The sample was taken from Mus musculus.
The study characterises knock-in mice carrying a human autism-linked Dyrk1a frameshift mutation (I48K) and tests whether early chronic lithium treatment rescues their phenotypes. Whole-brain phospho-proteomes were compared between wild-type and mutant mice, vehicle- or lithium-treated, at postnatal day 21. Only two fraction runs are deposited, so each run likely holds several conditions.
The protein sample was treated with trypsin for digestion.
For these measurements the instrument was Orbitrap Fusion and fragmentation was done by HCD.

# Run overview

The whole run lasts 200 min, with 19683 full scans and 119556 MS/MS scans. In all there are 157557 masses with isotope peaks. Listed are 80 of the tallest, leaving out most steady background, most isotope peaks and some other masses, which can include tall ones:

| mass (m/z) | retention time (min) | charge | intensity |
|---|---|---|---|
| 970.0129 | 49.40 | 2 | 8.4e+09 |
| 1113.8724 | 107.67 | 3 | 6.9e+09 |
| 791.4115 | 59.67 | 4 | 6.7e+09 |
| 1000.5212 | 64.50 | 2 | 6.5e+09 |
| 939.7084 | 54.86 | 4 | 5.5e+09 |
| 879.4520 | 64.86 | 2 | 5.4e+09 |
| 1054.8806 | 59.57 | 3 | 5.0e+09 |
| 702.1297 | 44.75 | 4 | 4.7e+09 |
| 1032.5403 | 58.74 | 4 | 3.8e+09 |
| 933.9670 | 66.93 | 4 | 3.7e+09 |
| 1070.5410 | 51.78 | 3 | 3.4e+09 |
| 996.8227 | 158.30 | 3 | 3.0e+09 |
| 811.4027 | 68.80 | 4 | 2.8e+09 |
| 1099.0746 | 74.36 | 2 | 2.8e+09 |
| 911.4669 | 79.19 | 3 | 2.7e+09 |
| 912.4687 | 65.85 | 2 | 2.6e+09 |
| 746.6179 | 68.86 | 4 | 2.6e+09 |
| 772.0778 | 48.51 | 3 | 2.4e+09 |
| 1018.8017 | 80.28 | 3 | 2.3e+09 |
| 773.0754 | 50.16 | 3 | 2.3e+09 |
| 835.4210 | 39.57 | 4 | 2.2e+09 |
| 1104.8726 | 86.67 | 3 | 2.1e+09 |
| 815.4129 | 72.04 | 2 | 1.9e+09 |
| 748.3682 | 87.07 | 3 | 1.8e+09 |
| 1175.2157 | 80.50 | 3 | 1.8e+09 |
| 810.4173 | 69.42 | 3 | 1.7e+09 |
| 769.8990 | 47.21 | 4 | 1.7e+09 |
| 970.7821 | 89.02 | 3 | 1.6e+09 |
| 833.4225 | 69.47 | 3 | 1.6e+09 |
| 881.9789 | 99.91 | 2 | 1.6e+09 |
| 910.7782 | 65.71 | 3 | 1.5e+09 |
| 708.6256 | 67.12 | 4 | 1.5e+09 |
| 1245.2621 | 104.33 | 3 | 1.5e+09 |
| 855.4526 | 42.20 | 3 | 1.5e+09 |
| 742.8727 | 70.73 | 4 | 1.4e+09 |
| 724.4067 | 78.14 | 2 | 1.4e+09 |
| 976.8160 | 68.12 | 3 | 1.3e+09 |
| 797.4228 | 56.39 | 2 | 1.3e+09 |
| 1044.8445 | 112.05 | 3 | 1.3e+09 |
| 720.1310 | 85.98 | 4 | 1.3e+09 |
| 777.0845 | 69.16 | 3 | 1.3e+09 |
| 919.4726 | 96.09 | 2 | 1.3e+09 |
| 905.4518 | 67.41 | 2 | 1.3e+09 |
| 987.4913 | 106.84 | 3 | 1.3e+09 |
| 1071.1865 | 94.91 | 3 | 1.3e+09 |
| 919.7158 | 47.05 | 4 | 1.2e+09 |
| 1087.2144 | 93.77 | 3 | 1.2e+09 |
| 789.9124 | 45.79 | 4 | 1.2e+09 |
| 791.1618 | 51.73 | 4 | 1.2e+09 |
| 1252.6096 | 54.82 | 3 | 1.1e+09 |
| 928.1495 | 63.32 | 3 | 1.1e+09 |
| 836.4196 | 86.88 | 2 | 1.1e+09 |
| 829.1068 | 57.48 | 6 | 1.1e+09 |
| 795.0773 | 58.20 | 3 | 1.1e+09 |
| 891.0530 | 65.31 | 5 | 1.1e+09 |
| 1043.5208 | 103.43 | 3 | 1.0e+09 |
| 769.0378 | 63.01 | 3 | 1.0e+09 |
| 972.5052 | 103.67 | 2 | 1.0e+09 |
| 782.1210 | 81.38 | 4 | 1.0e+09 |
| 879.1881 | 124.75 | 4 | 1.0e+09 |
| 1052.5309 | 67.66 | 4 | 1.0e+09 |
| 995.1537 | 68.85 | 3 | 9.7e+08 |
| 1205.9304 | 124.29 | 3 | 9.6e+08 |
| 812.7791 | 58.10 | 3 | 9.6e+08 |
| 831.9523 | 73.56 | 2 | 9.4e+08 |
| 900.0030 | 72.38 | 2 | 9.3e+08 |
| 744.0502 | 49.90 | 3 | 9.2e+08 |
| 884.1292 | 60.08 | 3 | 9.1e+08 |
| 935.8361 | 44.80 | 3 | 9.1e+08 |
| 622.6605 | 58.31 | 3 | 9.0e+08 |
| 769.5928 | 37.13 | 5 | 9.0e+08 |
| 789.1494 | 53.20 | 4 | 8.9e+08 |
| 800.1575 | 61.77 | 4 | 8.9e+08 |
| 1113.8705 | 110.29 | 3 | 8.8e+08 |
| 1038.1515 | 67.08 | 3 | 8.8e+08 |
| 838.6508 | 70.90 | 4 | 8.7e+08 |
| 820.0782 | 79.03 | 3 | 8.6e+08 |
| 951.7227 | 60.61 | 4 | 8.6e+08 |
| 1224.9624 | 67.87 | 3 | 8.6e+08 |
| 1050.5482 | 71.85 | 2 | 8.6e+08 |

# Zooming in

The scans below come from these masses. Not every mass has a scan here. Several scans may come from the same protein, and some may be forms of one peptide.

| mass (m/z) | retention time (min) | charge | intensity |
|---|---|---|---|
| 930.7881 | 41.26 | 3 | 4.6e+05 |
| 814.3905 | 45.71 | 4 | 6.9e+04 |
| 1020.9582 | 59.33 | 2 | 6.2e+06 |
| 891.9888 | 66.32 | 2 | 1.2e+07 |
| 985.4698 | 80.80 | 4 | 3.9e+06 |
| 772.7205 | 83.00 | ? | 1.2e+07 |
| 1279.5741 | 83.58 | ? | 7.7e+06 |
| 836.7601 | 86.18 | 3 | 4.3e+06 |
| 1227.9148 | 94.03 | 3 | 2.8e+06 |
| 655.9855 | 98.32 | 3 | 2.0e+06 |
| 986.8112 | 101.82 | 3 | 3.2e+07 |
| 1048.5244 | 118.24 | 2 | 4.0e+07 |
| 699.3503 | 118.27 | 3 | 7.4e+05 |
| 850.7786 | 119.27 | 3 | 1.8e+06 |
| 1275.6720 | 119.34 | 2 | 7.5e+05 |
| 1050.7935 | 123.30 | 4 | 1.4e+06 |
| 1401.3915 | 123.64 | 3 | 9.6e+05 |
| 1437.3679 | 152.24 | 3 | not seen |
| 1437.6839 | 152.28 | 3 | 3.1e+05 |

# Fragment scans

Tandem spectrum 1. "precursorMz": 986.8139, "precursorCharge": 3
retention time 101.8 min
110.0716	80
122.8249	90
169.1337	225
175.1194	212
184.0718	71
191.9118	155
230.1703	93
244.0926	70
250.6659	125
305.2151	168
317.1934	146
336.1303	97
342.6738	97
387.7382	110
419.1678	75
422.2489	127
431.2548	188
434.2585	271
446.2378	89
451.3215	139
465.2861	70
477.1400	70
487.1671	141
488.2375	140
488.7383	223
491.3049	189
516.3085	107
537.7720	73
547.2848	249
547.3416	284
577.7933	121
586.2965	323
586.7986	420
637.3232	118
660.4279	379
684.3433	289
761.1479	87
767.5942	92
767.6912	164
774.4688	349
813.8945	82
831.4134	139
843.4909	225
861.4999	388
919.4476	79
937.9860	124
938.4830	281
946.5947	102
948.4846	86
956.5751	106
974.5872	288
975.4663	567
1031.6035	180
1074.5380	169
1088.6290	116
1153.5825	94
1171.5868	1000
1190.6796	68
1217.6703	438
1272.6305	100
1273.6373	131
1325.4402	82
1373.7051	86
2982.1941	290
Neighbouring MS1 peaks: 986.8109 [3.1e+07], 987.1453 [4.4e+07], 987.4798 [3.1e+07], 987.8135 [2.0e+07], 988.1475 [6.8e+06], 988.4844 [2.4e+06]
Peptide: [TMTpro]-ELLNSLGGESS[Phospho]GGTTPVGSFHTEAAR
Confidence: 0.50
Lower-ranked matches: [TMTpro]-ELLNSLGGES[Phospho]SGGTTPVGSFHTEAAR (0.20); [TMTpro]-ELLNSLGGESSGGT[Phospho]TPVGSFHTEAAR (0.15); [TMTpro]-ELLNSLGGESSGGTT[Phospho]PVGSFHTEAAR (0.10)
Peak annotations (best match):
mz,ion
110.07,imm(H)
175.12,y1
244.09,internal-GGE
305.22,whole tag
317.19,y3
342.67,y6(2+)
434.26,b1
446.24,y4
488.24,y9(2+)
537.77,y10(2+)
547.28,y5
547.34,b2
586.30,y11(2+)
586.80,y11(2+)+i
660.43,b3
684.34,y6
774.47,b4
831.41,y7
843.49,b5-18
861.50,b5
946.59,a6
956.58,b6-18
974.59,b6
975.47,y9
1031.60,b7
1074.54,y10
1088.63,b8
1153.58,y11-18
1171.59,y11
1217.67,b9
1272.63,y12
1273.64,y12+i

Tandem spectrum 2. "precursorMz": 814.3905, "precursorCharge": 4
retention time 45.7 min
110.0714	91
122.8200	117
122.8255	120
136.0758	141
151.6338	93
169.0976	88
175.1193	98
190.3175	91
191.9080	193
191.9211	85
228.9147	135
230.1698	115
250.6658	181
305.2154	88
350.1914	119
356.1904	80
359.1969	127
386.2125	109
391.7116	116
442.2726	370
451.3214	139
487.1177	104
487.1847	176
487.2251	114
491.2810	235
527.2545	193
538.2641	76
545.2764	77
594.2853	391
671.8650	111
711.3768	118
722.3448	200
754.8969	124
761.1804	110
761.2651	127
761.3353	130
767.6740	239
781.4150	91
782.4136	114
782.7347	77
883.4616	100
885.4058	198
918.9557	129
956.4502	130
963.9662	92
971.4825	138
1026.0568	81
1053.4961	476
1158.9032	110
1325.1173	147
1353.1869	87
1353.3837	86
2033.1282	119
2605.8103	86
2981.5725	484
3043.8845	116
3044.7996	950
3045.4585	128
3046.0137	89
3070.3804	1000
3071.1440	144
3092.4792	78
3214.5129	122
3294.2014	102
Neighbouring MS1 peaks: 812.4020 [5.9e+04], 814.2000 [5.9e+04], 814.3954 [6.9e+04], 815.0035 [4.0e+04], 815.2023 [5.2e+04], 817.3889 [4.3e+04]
Peptide: [TMTpro]-HPGDAPVLNHPS[Phospho]PPGSQEPAYQGSTSSR
Confidence: 0.85
Lower-ranked matches: none
Peak annotations:
mz,ion
110.07,imm(H)
136.08,imm(Y)
175.12,y1
305.22,whole tag
356.19,b4(2+)
391.71,b5(2+)
442.27,b1
527.25,y10(2+)
594.29,y6
671.87,b10(2+)
711.38,b4
722.34,y7
754.90,b12-98(2+)
782.41,b5
885.41,y8
956.45,y9
963.97,b16-18(2+)
1053.50,y10

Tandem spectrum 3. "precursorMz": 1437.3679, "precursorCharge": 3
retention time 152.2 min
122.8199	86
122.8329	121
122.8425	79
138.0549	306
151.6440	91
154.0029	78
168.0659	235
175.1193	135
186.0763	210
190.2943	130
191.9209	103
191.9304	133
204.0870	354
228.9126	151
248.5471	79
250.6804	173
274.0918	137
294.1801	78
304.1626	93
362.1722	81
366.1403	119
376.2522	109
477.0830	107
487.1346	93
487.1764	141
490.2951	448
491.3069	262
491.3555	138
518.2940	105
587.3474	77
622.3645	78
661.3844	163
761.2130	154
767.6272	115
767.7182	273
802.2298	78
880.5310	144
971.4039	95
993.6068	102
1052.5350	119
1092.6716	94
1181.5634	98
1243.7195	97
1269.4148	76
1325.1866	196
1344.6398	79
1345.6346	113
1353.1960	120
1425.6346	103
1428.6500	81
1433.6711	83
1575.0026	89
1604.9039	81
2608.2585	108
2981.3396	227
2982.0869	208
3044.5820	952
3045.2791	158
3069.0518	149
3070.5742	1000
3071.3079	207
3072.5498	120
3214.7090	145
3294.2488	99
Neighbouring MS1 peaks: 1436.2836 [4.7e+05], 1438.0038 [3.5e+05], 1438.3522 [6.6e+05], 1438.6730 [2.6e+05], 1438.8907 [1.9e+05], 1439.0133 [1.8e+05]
Peptide: [TMTpro]-ANPPPVLVNTDS[Phospho]LETPTYVNGTDADYEYEEITLER
Confidence: 0.25
Lower-ranked matches: [TMTpro]-ANPPPVLVNTDSLET[Phospho]PTYVNGTDADYEYEEITLER (0.20); [TMTpro]-ANPPPVLVNT[Phospho]DSLETPTYVNGTDADYEYEEITLER (0.20); [TMTpro]-ANPPPVLVNTDSLETPTY[Phospho]VNGTDADYEYEEITLER (0.10)
Peak annotations (best match):
mz,ion
175.12,y1
304.16,y2
376.25,b1
490.30,b2
518.29,y4
587.35,b3
880.53,b6
993.61,b7
1052.54,y8
1092.67,b8
1181.56,y9
1344.64,y10
1345.63,y10+i
1604.90,b13-98

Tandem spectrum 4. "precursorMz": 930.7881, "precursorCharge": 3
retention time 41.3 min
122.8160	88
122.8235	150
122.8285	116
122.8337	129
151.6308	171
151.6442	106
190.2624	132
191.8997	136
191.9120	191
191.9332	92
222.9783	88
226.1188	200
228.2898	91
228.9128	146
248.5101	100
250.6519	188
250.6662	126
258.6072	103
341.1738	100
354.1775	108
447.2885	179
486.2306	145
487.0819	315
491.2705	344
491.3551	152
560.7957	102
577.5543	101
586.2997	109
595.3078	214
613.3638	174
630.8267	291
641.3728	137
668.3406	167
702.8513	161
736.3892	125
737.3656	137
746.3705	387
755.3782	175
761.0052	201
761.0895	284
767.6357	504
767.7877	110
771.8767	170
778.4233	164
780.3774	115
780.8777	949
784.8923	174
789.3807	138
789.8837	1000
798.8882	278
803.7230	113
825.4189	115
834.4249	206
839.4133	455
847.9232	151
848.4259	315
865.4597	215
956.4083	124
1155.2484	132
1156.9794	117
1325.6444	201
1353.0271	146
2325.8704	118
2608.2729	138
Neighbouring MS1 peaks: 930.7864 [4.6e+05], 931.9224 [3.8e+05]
Peptide: none found

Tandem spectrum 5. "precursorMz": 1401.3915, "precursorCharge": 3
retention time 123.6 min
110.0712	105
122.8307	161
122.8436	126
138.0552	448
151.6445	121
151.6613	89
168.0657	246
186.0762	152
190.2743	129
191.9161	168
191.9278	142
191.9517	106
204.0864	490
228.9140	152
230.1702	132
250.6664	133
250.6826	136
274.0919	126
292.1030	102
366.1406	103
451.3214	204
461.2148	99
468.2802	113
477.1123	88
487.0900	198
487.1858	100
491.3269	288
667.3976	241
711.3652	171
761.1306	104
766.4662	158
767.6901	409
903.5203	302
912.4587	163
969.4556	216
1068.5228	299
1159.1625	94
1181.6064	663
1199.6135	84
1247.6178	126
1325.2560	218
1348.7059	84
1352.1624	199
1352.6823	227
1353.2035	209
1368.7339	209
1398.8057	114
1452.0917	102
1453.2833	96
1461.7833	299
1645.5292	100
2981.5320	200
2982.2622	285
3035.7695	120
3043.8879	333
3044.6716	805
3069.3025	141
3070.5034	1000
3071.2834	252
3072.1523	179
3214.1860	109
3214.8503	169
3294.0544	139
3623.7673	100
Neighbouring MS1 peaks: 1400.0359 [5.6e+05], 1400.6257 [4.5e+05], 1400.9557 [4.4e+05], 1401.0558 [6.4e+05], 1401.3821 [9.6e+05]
Peptide: [TMTpro]-YQDEEVLPPEHIS[Phospho]PQVTNEVLGPELVHVSEK[TMTpro] with an M+2 precursor
Confidence: 0.80
Lower-ranked matches: [TMTpro]-YQDEEVLPPEHIS[Phospho]PQVTN[Deamidated]EVLGPELVHVSEK[TMTpro] with an M+1 precursor (0.05)
Peak annotations (best match):
mz,ion
110.07,imm(H)
451.32,y1
461.21,internal-PPEH
468.28,b1
667.40,y3
711.37,b3
766.47,y4
903.52,y5
912.46,b13-98(2+)
969.46,b5
1068.52,b6
1181.61,b7
1348.71,y21(2+)
1398.81,y10

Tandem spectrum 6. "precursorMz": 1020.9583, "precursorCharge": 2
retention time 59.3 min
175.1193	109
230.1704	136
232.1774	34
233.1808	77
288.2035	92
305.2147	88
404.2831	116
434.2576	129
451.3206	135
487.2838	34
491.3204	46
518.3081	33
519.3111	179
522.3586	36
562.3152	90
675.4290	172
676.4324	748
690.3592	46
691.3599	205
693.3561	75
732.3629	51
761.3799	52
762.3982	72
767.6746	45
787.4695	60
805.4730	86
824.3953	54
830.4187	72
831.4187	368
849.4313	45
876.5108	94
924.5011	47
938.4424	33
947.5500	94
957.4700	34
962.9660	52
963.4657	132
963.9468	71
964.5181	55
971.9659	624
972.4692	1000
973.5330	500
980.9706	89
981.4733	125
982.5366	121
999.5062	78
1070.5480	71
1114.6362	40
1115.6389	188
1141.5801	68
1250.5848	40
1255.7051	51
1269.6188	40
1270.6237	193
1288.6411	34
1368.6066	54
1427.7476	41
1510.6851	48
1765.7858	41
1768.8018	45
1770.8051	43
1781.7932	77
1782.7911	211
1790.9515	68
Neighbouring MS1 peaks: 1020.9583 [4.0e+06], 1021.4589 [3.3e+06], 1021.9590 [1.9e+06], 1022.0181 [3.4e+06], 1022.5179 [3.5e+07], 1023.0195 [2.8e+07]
Peptide: [TMTpro]-EQMMNSSVSSGSGS[Phospho]LR
Confidence: 0.25
Lower-ranked matches: [TMTpro]-EQMMNS[Phospho]SVSSGSGSLR (0.20); [TMTpro]-EQMMNSSVS[Phospho]SGSGSLR (0.15); [TMTpro]-EQMMNSSVSSGS[Phospho]GSLR (0.15)
Peak annotations (best match):
mz,ion
175.12,y1
288.20,y2
305.21,whole tag
434.26,b1
562.32,b2
693.36,b3
732.36,y8-98
824.40,b4
938.44,b5
971.97,prec-98(2+)
972.47,prec-98(2+)+i
1250.58,y13-98
1368.61,b10-17

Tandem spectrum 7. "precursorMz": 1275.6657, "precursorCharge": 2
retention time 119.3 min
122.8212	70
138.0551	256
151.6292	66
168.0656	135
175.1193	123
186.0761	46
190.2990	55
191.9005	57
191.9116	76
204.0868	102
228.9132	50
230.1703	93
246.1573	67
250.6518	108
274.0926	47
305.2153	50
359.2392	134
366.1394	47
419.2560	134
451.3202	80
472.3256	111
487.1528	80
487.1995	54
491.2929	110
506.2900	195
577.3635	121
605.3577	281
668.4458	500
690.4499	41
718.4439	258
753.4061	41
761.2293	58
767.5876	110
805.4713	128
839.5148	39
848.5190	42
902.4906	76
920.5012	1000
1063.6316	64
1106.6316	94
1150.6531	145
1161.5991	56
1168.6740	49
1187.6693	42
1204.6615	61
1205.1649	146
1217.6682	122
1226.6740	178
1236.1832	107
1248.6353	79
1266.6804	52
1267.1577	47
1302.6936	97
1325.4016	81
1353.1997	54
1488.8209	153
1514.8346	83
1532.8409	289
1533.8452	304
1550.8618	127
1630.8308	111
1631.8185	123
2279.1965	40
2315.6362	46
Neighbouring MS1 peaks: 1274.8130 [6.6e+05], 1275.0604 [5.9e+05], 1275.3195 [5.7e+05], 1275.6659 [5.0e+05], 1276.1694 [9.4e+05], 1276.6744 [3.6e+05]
Peptide: [TMTpro]-NSVLSDPGLDSPQTS[Phospho]PVILAR
Confidence: 0.95
Lower-ranked matches: none
Peak annotations:
mz,ion
175.12,y1
246.16,y2
305.22,whole tag
359.24,y3
419.26,b1
472.33,y4
506.29,b2
577.36,a3
605.36,b3
668.45,y6
690.45,a4
718.44,b4
805.47,b5
902.49,b6-18
920.50,b6
1063.63,y10-98
1150.65,y11-98
1161.60,y10
1187.67,b9
1226.67,prec-98(2+)
1248.64,y11
1267.16,prec-17(2+)
1302.69,b10
1532.84,y15-98
1533.85,y15-98+i
1630.83,y15

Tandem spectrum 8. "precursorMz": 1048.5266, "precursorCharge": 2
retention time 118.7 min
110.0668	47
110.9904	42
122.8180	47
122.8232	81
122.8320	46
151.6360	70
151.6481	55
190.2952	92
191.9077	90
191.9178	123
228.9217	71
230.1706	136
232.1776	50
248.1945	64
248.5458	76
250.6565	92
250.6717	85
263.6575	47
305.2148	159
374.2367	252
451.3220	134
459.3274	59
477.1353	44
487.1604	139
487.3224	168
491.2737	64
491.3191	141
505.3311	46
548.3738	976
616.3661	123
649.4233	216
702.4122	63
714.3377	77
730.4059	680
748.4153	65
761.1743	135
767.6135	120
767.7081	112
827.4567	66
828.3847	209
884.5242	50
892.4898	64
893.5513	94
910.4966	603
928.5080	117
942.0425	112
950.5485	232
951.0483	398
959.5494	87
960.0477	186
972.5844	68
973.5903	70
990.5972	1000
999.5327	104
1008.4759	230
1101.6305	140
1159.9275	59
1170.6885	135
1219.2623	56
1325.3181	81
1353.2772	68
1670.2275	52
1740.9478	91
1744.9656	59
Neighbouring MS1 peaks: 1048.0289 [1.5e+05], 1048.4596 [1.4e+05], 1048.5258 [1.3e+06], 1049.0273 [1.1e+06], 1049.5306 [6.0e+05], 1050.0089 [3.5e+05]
Peptide: [TMTpro]-S[Phospho]LENPT[Phospho]PPFTPK[TMTpro]
Confidence: 0.99
Lower-ranked matches: none
Peak annotations:
mz,ion
305.21,whole tag
451.32,y1
487.32,b2-98
548.37,y2
616.37,b3-98
649.42,y3
714.34,b3
730.41,b4-98
827.46,b5-98
828.38,b4
893.55,y5
972.58,y6-18
973.59,y6-18+i
990.60,y6
999.53,prec-98(2+)
1008.48,b6-98
1170.69,y8-98

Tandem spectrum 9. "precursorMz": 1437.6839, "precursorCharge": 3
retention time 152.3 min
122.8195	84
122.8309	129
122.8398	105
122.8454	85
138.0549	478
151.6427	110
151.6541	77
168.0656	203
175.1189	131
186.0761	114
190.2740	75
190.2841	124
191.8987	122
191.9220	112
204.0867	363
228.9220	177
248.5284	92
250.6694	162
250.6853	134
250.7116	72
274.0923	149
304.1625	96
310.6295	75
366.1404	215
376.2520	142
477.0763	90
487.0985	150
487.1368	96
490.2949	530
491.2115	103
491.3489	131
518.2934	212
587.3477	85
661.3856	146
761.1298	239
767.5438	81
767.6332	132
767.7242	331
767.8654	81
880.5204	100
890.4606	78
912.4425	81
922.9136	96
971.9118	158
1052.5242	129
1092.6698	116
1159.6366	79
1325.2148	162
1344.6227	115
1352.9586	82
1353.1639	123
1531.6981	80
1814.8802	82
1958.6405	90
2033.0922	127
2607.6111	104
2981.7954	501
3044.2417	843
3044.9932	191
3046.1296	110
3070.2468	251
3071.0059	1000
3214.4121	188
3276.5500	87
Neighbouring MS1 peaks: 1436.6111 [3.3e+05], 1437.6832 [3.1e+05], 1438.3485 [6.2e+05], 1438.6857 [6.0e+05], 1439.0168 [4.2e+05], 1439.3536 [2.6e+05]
Peptide: [TMTpro]-ANPPPVLVNT[Phospho]DSLETPTYVNGTDADYEYEEITLER with an M+1 precursor
Confidence: 0.20
Lower-ranked matches: [TMTpro]-ANPPPVLVNTDSLET[Phospho]PTYVNGTDADYEYEEITLER with an M+1 precursor (0.15); [TMTpro]-ANPPPVLVNTDS[Phospho]LETPTYVNGTDADYEYEEITLER with an M+1 precursor (0.15); [TMTpro]-ANPPPVLVNT[Phospho]DSLETPTYVN[Deamidated]GTDADYEYEEITLER (0.10)
Peak annotations (best match):
mz,ion
175.12,y1
304.16,y2
376.25,b1
490.29,b2
518.29,y4
587.35,b3
880.52,b6
1052.52,y8
1092.67,b8
1344.62,y10
1814.88,b14-17
2033.09,b17-98

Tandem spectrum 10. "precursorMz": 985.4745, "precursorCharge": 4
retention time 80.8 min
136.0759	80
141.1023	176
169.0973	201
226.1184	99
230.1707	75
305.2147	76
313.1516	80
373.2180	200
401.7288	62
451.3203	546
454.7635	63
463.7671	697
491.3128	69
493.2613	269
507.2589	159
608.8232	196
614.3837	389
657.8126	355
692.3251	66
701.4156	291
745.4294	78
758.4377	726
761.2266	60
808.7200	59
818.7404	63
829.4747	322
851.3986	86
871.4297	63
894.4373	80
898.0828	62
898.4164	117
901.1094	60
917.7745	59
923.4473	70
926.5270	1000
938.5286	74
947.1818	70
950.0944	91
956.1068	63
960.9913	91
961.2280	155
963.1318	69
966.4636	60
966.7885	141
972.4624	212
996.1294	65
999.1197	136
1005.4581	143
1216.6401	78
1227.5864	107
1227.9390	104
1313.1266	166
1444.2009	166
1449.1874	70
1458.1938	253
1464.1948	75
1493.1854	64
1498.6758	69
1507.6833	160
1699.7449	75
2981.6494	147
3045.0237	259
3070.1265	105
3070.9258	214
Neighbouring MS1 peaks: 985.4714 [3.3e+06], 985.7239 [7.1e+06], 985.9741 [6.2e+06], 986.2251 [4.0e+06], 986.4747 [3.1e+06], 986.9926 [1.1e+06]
Peptide: [TMTpro]-TRNS[Phospho]GIWDSPELDRNPAEEASSSEPAGSYK[TMTpro]
Confidence: 0.45
Lower-ranked matches: [TMTpro]-T[Phospho]RNSGIWDSPELDRNPAEEASSSEPAGSYK[TMTpro] (0.40)
Peak annotations (best match):
mz,ion
136.08,imm(Y)
141.10,internal-PA-28
169.10,internal-PA
226.12,internal-PAG
305.21,whole tag
313.15,internal-PAGS
373.22,b4-98(2+)
401.73,b5-98(2+)
451.32,y1
454.76,y6-18(2+)
463.77,y6(2+)
507.26,b6(2+)
608.82,b8-98(2+)
614.38,y2
657.81,b8(2+)
692.33,b9-18(2+)
701.42,y3
745.43,b4-98
758.44,y4
829.47,y5
851.40,b19(3+)
926.53,y6
1216.64,b8-98
1313.13,y22(2+)
1458.19,b24-98(2+)

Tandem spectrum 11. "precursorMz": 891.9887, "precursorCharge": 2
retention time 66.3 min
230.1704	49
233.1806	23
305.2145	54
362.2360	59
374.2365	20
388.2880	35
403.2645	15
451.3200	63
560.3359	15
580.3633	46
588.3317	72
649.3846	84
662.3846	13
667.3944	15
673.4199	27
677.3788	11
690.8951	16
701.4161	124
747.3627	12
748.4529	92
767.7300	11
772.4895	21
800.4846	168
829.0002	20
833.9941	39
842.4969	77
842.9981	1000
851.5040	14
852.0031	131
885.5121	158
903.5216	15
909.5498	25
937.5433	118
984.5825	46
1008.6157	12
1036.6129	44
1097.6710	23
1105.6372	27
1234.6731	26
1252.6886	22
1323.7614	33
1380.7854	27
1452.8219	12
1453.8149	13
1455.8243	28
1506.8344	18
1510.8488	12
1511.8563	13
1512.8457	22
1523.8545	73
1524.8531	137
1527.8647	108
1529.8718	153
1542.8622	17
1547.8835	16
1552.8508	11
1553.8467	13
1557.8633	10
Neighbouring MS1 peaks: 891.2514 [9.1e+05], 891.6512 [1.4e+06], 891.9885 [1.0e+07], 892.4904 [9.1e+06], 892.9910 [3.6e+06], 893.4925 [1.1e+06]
Peptide: [TMTpro]-GPELVHVS[Phospho]EK[TMTpro]
Confidence: 0.99
Lower-ranked matches: none
Peak annotations:
mz,ion
305.21,whole tag
362.24,b1
451.32,y1
560.34,a3
580.36,y2
588.33,b3
649.38,y3-98
662.38,y9-98(2+)
673.42,a4
701.42,b4
747.36,y3
748.45,y4-98
772.49,a5
800.48,b5
843.00,prec-98(2+)
885.51,y5-98
909.55,a6
937.54,b6
984.58,y6-98
1008.62,a7
1036.61,b7
1097.67,y7-98
1105.64,b8-98
1234.67,b9-98
1323.76,y9-98

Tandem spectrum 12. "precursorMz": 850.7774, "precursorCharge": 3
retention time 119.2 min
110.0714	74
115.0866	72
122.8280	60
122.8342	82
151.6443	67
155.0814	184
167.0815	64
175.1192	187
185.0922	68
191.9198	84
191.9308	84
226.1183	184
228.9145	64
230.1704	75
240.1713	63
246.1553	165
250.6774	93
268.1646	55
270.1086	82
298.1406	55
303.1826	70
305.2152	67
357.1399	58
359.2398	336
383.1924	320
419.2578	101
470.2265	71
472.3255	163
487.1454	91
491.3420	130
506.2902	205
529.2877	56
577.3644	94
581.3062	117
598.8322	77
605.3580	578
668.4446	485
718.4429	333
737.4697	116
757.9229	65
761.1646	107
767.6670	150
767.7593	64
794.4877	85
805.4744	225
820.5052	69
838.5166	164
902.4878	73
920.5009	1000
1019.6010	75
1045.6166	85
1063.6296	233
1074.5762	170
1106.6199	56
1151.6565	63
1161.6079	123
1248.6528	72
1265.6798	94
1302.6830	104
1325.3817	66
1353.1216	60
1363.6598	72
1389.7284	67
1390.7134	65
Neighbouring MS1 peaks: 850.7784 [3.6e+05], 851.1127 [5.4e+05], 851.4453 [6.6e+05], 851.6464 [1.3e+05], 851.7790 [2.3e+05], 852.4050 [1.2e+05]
The same neutral mass as scan 7, at another charge and at about the same time. The peaks in common include scan 7's b6, b10, y1, y2, y3, y4, y6 and y10.
Peptide: [TMTpro]-NSVLSDPGLDSPQTS[Phospho]PVILAR
Confidence: 0.98
Lower-ranked matches: none
Peak annotations:
mz,ion
155.08,internal-PG
167.08,internal-SP-18
175.12,y1
185.09,internal-SP
226.12,internal-PQ
246.16,y2
268.16,internal-PGL
270.11,internal-DPG
305.22,whole tag
357.14,internal-SDPG
359.24,y3
383.19,internal-DPGL
419.26,b1
470.23,internal-PGLDS
472.33,y4
506.29,b2
577.36,a3
581.31,y10(2+)
605.36,b3
668.44,y6
718.44,b4
737.47,y7-98
805.47,b5
838.52,y8-98
902.49,b6-18
920.50,b6
1063.63,y10-98
1074.58,b8
1161.61,y10
1265.68,y12-98
1302.68,b10
1363.66,y12
1389.73,b11

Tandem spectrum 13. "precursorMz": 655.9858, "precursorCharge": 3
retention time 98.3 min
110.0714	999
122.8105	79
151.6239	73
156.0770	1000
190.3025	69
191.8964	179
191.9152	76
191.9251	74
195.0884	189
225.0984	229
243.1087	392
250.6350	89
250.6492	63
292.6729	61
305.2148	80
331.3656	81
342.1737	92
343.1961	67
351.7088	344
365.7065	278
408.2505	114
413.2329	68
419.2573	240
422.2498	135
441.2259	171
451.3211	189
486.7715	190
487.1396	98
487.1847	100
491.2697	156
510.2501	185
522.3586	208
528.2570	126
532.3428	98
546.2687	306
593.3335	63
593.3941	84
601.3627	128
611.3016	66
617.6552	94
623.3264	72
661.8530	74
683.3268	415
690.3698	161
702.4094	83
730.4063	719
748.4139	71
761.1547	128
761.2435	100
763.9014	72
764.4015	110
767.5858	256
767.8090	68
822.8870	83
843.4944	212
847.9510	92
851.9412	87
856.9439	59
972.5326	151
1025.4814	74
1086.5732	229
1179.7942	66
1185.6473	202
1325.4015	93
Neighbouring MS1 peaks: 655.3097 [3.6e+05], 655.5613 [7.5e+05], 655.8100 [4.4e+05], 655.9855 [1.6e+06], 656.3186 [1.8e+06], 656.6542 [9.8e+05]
Peptide: [TMTpro]-NLS[Phospho]EIENVHGFVSH
Confidence: 0.99
Lower-ranked matches: none
Peak annotations:
mz,ion
110.07,imm(H)
156.08,y1
195.09,internal-HG
225.10,y2-18
243.11,y2
305.21,whole tag
342.17,y3
419.26,b1
441.23,internal-VHGF
528.26,y5-18
532.34,b2
546.27,y5
601.36,b3-98
623.33,prec-98(3+)
661.85,b9-98(2+)
683.33,y6
690.37,b10-98(2+)
730.41,b4-98
763.90,b11-98(2+)
764.40,b11-98(2+)+i
843.49,b5-98
856.94,b13-98(2+)
972.53,b6-98
1025.48,y9
1086.57,b7-98
1185.65,b8-98

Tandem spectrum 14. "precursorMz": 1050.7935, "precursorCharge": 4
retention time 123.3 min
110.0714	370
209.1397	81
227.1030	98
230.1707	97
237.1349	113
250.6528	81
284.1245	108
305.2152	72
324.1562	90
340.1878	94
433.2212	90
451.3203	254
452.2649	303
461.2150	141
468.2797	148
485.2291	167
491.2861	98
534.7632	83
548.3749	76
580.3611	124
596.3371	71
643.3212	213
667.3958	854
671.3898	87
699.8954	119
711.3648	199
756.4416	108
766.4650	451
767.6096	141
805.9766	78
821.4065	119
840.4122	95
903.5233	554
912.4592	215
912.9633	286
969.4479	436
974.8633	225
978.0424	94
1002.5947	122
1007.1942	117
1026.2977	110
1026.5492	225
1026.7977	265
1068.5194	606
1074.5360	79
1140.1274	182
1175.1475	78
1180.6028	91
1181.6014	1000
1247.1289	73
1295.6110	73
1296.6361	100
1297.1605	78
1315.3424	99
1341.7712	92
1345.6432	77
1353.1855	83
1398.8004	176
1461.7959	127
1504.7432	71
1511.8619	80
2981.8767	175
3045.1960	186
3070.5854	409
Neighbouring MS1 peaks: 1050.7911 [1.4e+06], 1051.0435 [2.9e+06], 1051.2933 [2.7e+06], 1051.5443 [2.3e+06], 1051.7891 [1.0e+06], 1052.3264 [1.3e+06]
Peptide: [TMTpro]-YQDEEVLPPEHIS[Phospho]PQVTNEVLGPELVHVSEK[TMTpro]
Confidence: 0.99
Lower-ranked matches: none
Peak annotations:
mz,ion
110.07,imm(H)
209.14,internal-VH-28
227.10,internal-PE
237.13,internal-VH
284.12,internal-GPE
305.22,whole tag
324.16,internal-PPE
340.19,internal-PEL
451.32,y1
452.26,y5(2+)
461.22,internal-PPEH
468.28,b1
580.36,y2
596.34,b2
667.40,y3
671.39,y9(2+)
699.90,y10(2+)
711.36,b3
756.44,y11(2+)
766.47,y4
805.98,y12(2+)
821.41,b11(2+)
840.41,b4
903.52,y5
912.46,b13-98(2+)
912.96,b13-98(2+)+i
969.45,b5
978.04,y15(2+)
1002.59,y6
1007.19,y24(3+)
1026.30,prec-98(4+)
1026.55,prec-98(4+)+i
1026.80,prec-98(4+)+2i
1068.52,b6
1140.13,y18(2+)
1181.60,b7
1295.61,b19(2+)
1341.77,y9
1398.80,y10
1504.74,b10

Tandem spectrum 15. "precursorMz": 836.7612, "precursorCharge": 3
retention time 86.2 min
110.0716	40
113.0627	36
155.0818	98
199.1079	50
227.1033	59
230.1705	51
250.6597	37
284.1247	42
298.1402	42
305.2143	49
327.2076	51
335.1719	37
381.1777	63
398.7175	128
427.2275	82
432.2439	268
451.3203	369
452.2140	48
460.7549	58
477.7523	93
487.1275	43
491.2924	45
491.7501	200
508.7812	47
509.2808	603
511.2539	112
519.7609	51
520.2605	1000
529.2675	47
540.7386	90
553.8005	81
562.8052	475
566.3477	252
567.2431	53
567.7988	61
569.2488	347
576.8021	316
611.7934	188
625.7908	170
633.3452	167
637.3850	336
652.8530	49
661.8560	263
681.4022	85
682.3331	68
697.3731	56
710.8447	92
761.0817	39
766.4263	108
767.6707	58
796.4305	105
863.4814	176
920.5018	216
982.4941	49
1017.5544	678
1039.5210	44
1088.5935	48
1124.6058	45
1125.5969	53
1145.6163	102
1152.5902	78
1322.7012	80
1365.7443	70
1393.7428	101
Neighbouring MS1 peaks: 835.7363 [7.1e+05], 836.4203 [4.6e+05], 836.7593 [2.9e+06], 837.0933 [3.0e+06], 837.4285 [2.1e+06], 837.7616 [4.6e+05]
Peptide: [TMTpro]-GLS[Phospho]HDGEGLLGAPGPEADK[TMTpro]
Confidence: 0.99
Lower-ranked matches: none
Peak annotations:
mz,ion
110.07,imm(H)
155.08,internal-PG
199.11,internal-PE-28
227.10,internal-PE
284.12,internal-GPE
298.14,internal-PEA
305.21,whole tag
381.18,internal-PGPE
398.72,b5-98(2+)
427.23,b6-98(2+)
432.24,y5(2+)
451.32,y1
452.21,internal-PGPEA
460.75,y6(2+)
491.75,b7-98(2+)
509.28,y7(2+)
520.26,b8-98(2+)
540.74,b7(2+)
566.35,y2
567.24,internal-PGPEAD
569.25,b8(2+)
576.80,b9-98(2+)
625.79,b9(2+)
633.35,b10-98(2+)
637.39,y3
661.86,b11-98(2+)
681.40,b4-98
682.33,b10(2+)
697.37,b12-98(2+)
710.84,b11(2+)
766.43,y4
796.43,b5-98
863.48,y5
920.50,y6
982.49,b7-98
1017.55,y7
1039.52,b8-98
1088.59,y8
1145.62,y9
1152.59,b9-98
1322.70,b11-98
1393.74,b12-98

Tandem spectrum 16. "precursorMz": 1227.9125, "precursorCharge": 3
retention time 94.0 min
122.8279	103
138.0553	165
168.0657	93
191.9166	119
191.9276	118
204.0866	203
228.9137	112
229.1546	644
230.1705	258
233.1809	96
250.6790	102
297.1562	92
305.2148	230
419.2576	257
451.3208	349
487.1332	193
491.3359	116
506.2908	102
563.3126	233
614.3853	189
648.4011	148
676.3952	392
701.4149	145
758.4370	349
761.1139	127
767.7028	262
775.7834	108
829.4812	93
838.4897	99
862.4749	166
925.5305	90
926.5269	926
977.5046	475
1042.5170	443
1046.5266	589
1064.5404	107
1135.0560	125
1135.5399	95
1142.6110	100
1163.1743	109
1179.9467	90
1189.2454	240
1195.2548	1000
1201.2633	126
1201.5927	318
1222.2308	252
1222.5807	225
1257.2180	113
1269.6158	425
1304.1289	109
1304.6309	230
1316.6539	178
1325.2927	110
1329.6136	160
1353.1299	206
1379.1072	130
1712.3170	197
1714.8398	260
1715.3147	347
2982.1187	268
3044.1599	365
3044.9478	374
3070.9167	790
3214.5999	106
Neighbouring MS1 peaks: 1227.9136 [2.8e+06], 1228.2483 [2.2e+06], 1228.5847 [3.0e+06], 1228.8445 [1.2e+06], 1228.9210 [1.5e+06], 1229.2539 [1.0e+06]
Peptide: [TMTpro]-NSGIWDS[Phospho]PELDRNPAEEASSSEPAGSYK[TMTpro]
Confidence: 0.98
Lower-ranked matches: none
Peak annotations:
mz,ion
305.21,whole tag
419.26,b1
451.32,y1
506.29,b2
563.31,b3
614.39,y2
648.40,a4
676.40,b4
701.41,y3
758.44,y4
829.48,y5
862.47,b5
926.53,y6
977.50,b6
1042.52,y17(2+)
1046.53,b7-98
1142.61,y8
1195.25,prec-98(3+)
1222.23,prec-17(3+)
1269.62,y21(2+)
1304.13,y22-98(2+)
1304.63,y22-98(2+)+i
1329.61,b22-98(2+)
1353.13,y22(2+)

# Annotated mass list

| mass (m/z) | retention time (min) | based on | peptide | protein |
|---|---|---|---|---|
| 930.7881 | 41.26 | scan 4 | unknown | - |
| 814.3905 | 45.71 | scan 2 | [TMTpro]-HPGDAPVLNHPS[Phospho]PPGSQEPAYQGSTSSR | Arhgef11 |
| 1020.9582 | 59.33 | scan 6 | [TMTpro]-EQMMNSSVSSGSGS[Phospho]LR (only a guess) | Dlg1, if the peptide is right |
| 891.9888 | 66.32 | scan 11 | [TMTpro]-GPELVHVS[Phospho]EK[TMTpro] | Dlg1 (or a close relative) |
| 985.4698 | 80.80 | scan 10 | [TMTpro]-TRNS[Phospho]GIWDSPELDRNPAEEASSSEPAGSYK[TMTpro] (site uncertain) | Arhgef11 |
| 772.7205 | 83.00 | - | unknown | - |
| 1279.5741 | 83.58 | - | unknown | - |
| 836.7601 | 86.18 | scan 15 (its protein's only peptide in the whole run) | [TMTpro]-GLS[Phospho]HDGEGLLGAPGPEADK[TMTpro] | Erich3 (rests on one peptide) |
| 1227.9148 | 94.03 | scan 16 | [TMTpro]-NSGIWDS[Phospho]PELDRNPAEEASSSEPAGSYK[TMTpro] | Arhgef11 |
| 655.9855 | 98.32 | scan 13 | [TMTpro]-NLS[Phospho]EIENVHGFVSH | Dlg1 |
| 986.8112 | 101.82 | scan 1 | [TMTpro]-ELLNSLGGESS[Phospho]GGTTPVGSFHTEAAR (site uncertain) | Arhgef11 |
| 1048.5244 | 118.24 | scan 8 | [TMTpro]-S[Phospho]LENPT[Phospho]PPFTPK[TMTpro] | Arhgef11 |
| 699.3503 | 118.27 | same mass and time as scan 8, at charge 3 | [TMTpro]-S[Phospho]LENPT[Phospho]PPFTPK[TMTpro] | Arhgef11 |
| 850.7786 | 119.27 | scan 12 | [TMTpro]-NSVLSDPGLDSPQTS[Phospho]PVILAR | Arhgef11 |
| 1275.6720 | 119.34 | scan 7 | [TMTpro]-NSVLSDPGLDSPQTS[Phospho]PVILAR | Arhgef11 |
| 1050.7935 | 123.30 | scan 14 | [TMTpro]-YQDEEVLPPEHIS[Phospho]PQVTNEVLGPELVHVSEK[TMTpro] | Dlg1 |
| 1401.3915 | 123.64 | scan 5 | [TMTpro]-YQDEEVLPPEHIS[Phospho]PQVTNEVLGPELVHVSEK[TMTpro] with an M+2 precursor (uncertain) | Dlg1 |
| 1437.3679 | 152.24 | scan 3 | [TMTpro]-ANPPPVLVNTDS[Phospho]LETPTYVNGTDADYEYEEITLER (only a guess) | Dlg1, if the peptide is right |
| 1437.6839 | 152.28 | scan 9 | [TMTpro]-ANPPPVLVNT[Phospho]DSLETPTYVNGTDADYEYEEITLER with an M+1 precursor (only a guess) | Dlg1, if the peptide is right |

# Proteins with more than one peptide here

- Scans 1, 2, 7, 8, 10, 12 and 16: 6 peptides of Rho guanine nucleotide exchange factor 11 (Arhgef11, Q68FM7). These scans cover residues 281-301, 693-704, 1114-1141, 1318-1347 and 1478-1503 of its 1552 residues.
- Scans 5, 11, 13 and 14: 3 peptides of Disks large homolog 1 (Dlg1, Q811D0). These scans cover residues 110-154 of its 905 residues. 1 of the peptides could also come from a close relative. Scans 3, 6 and 9 may belong here too.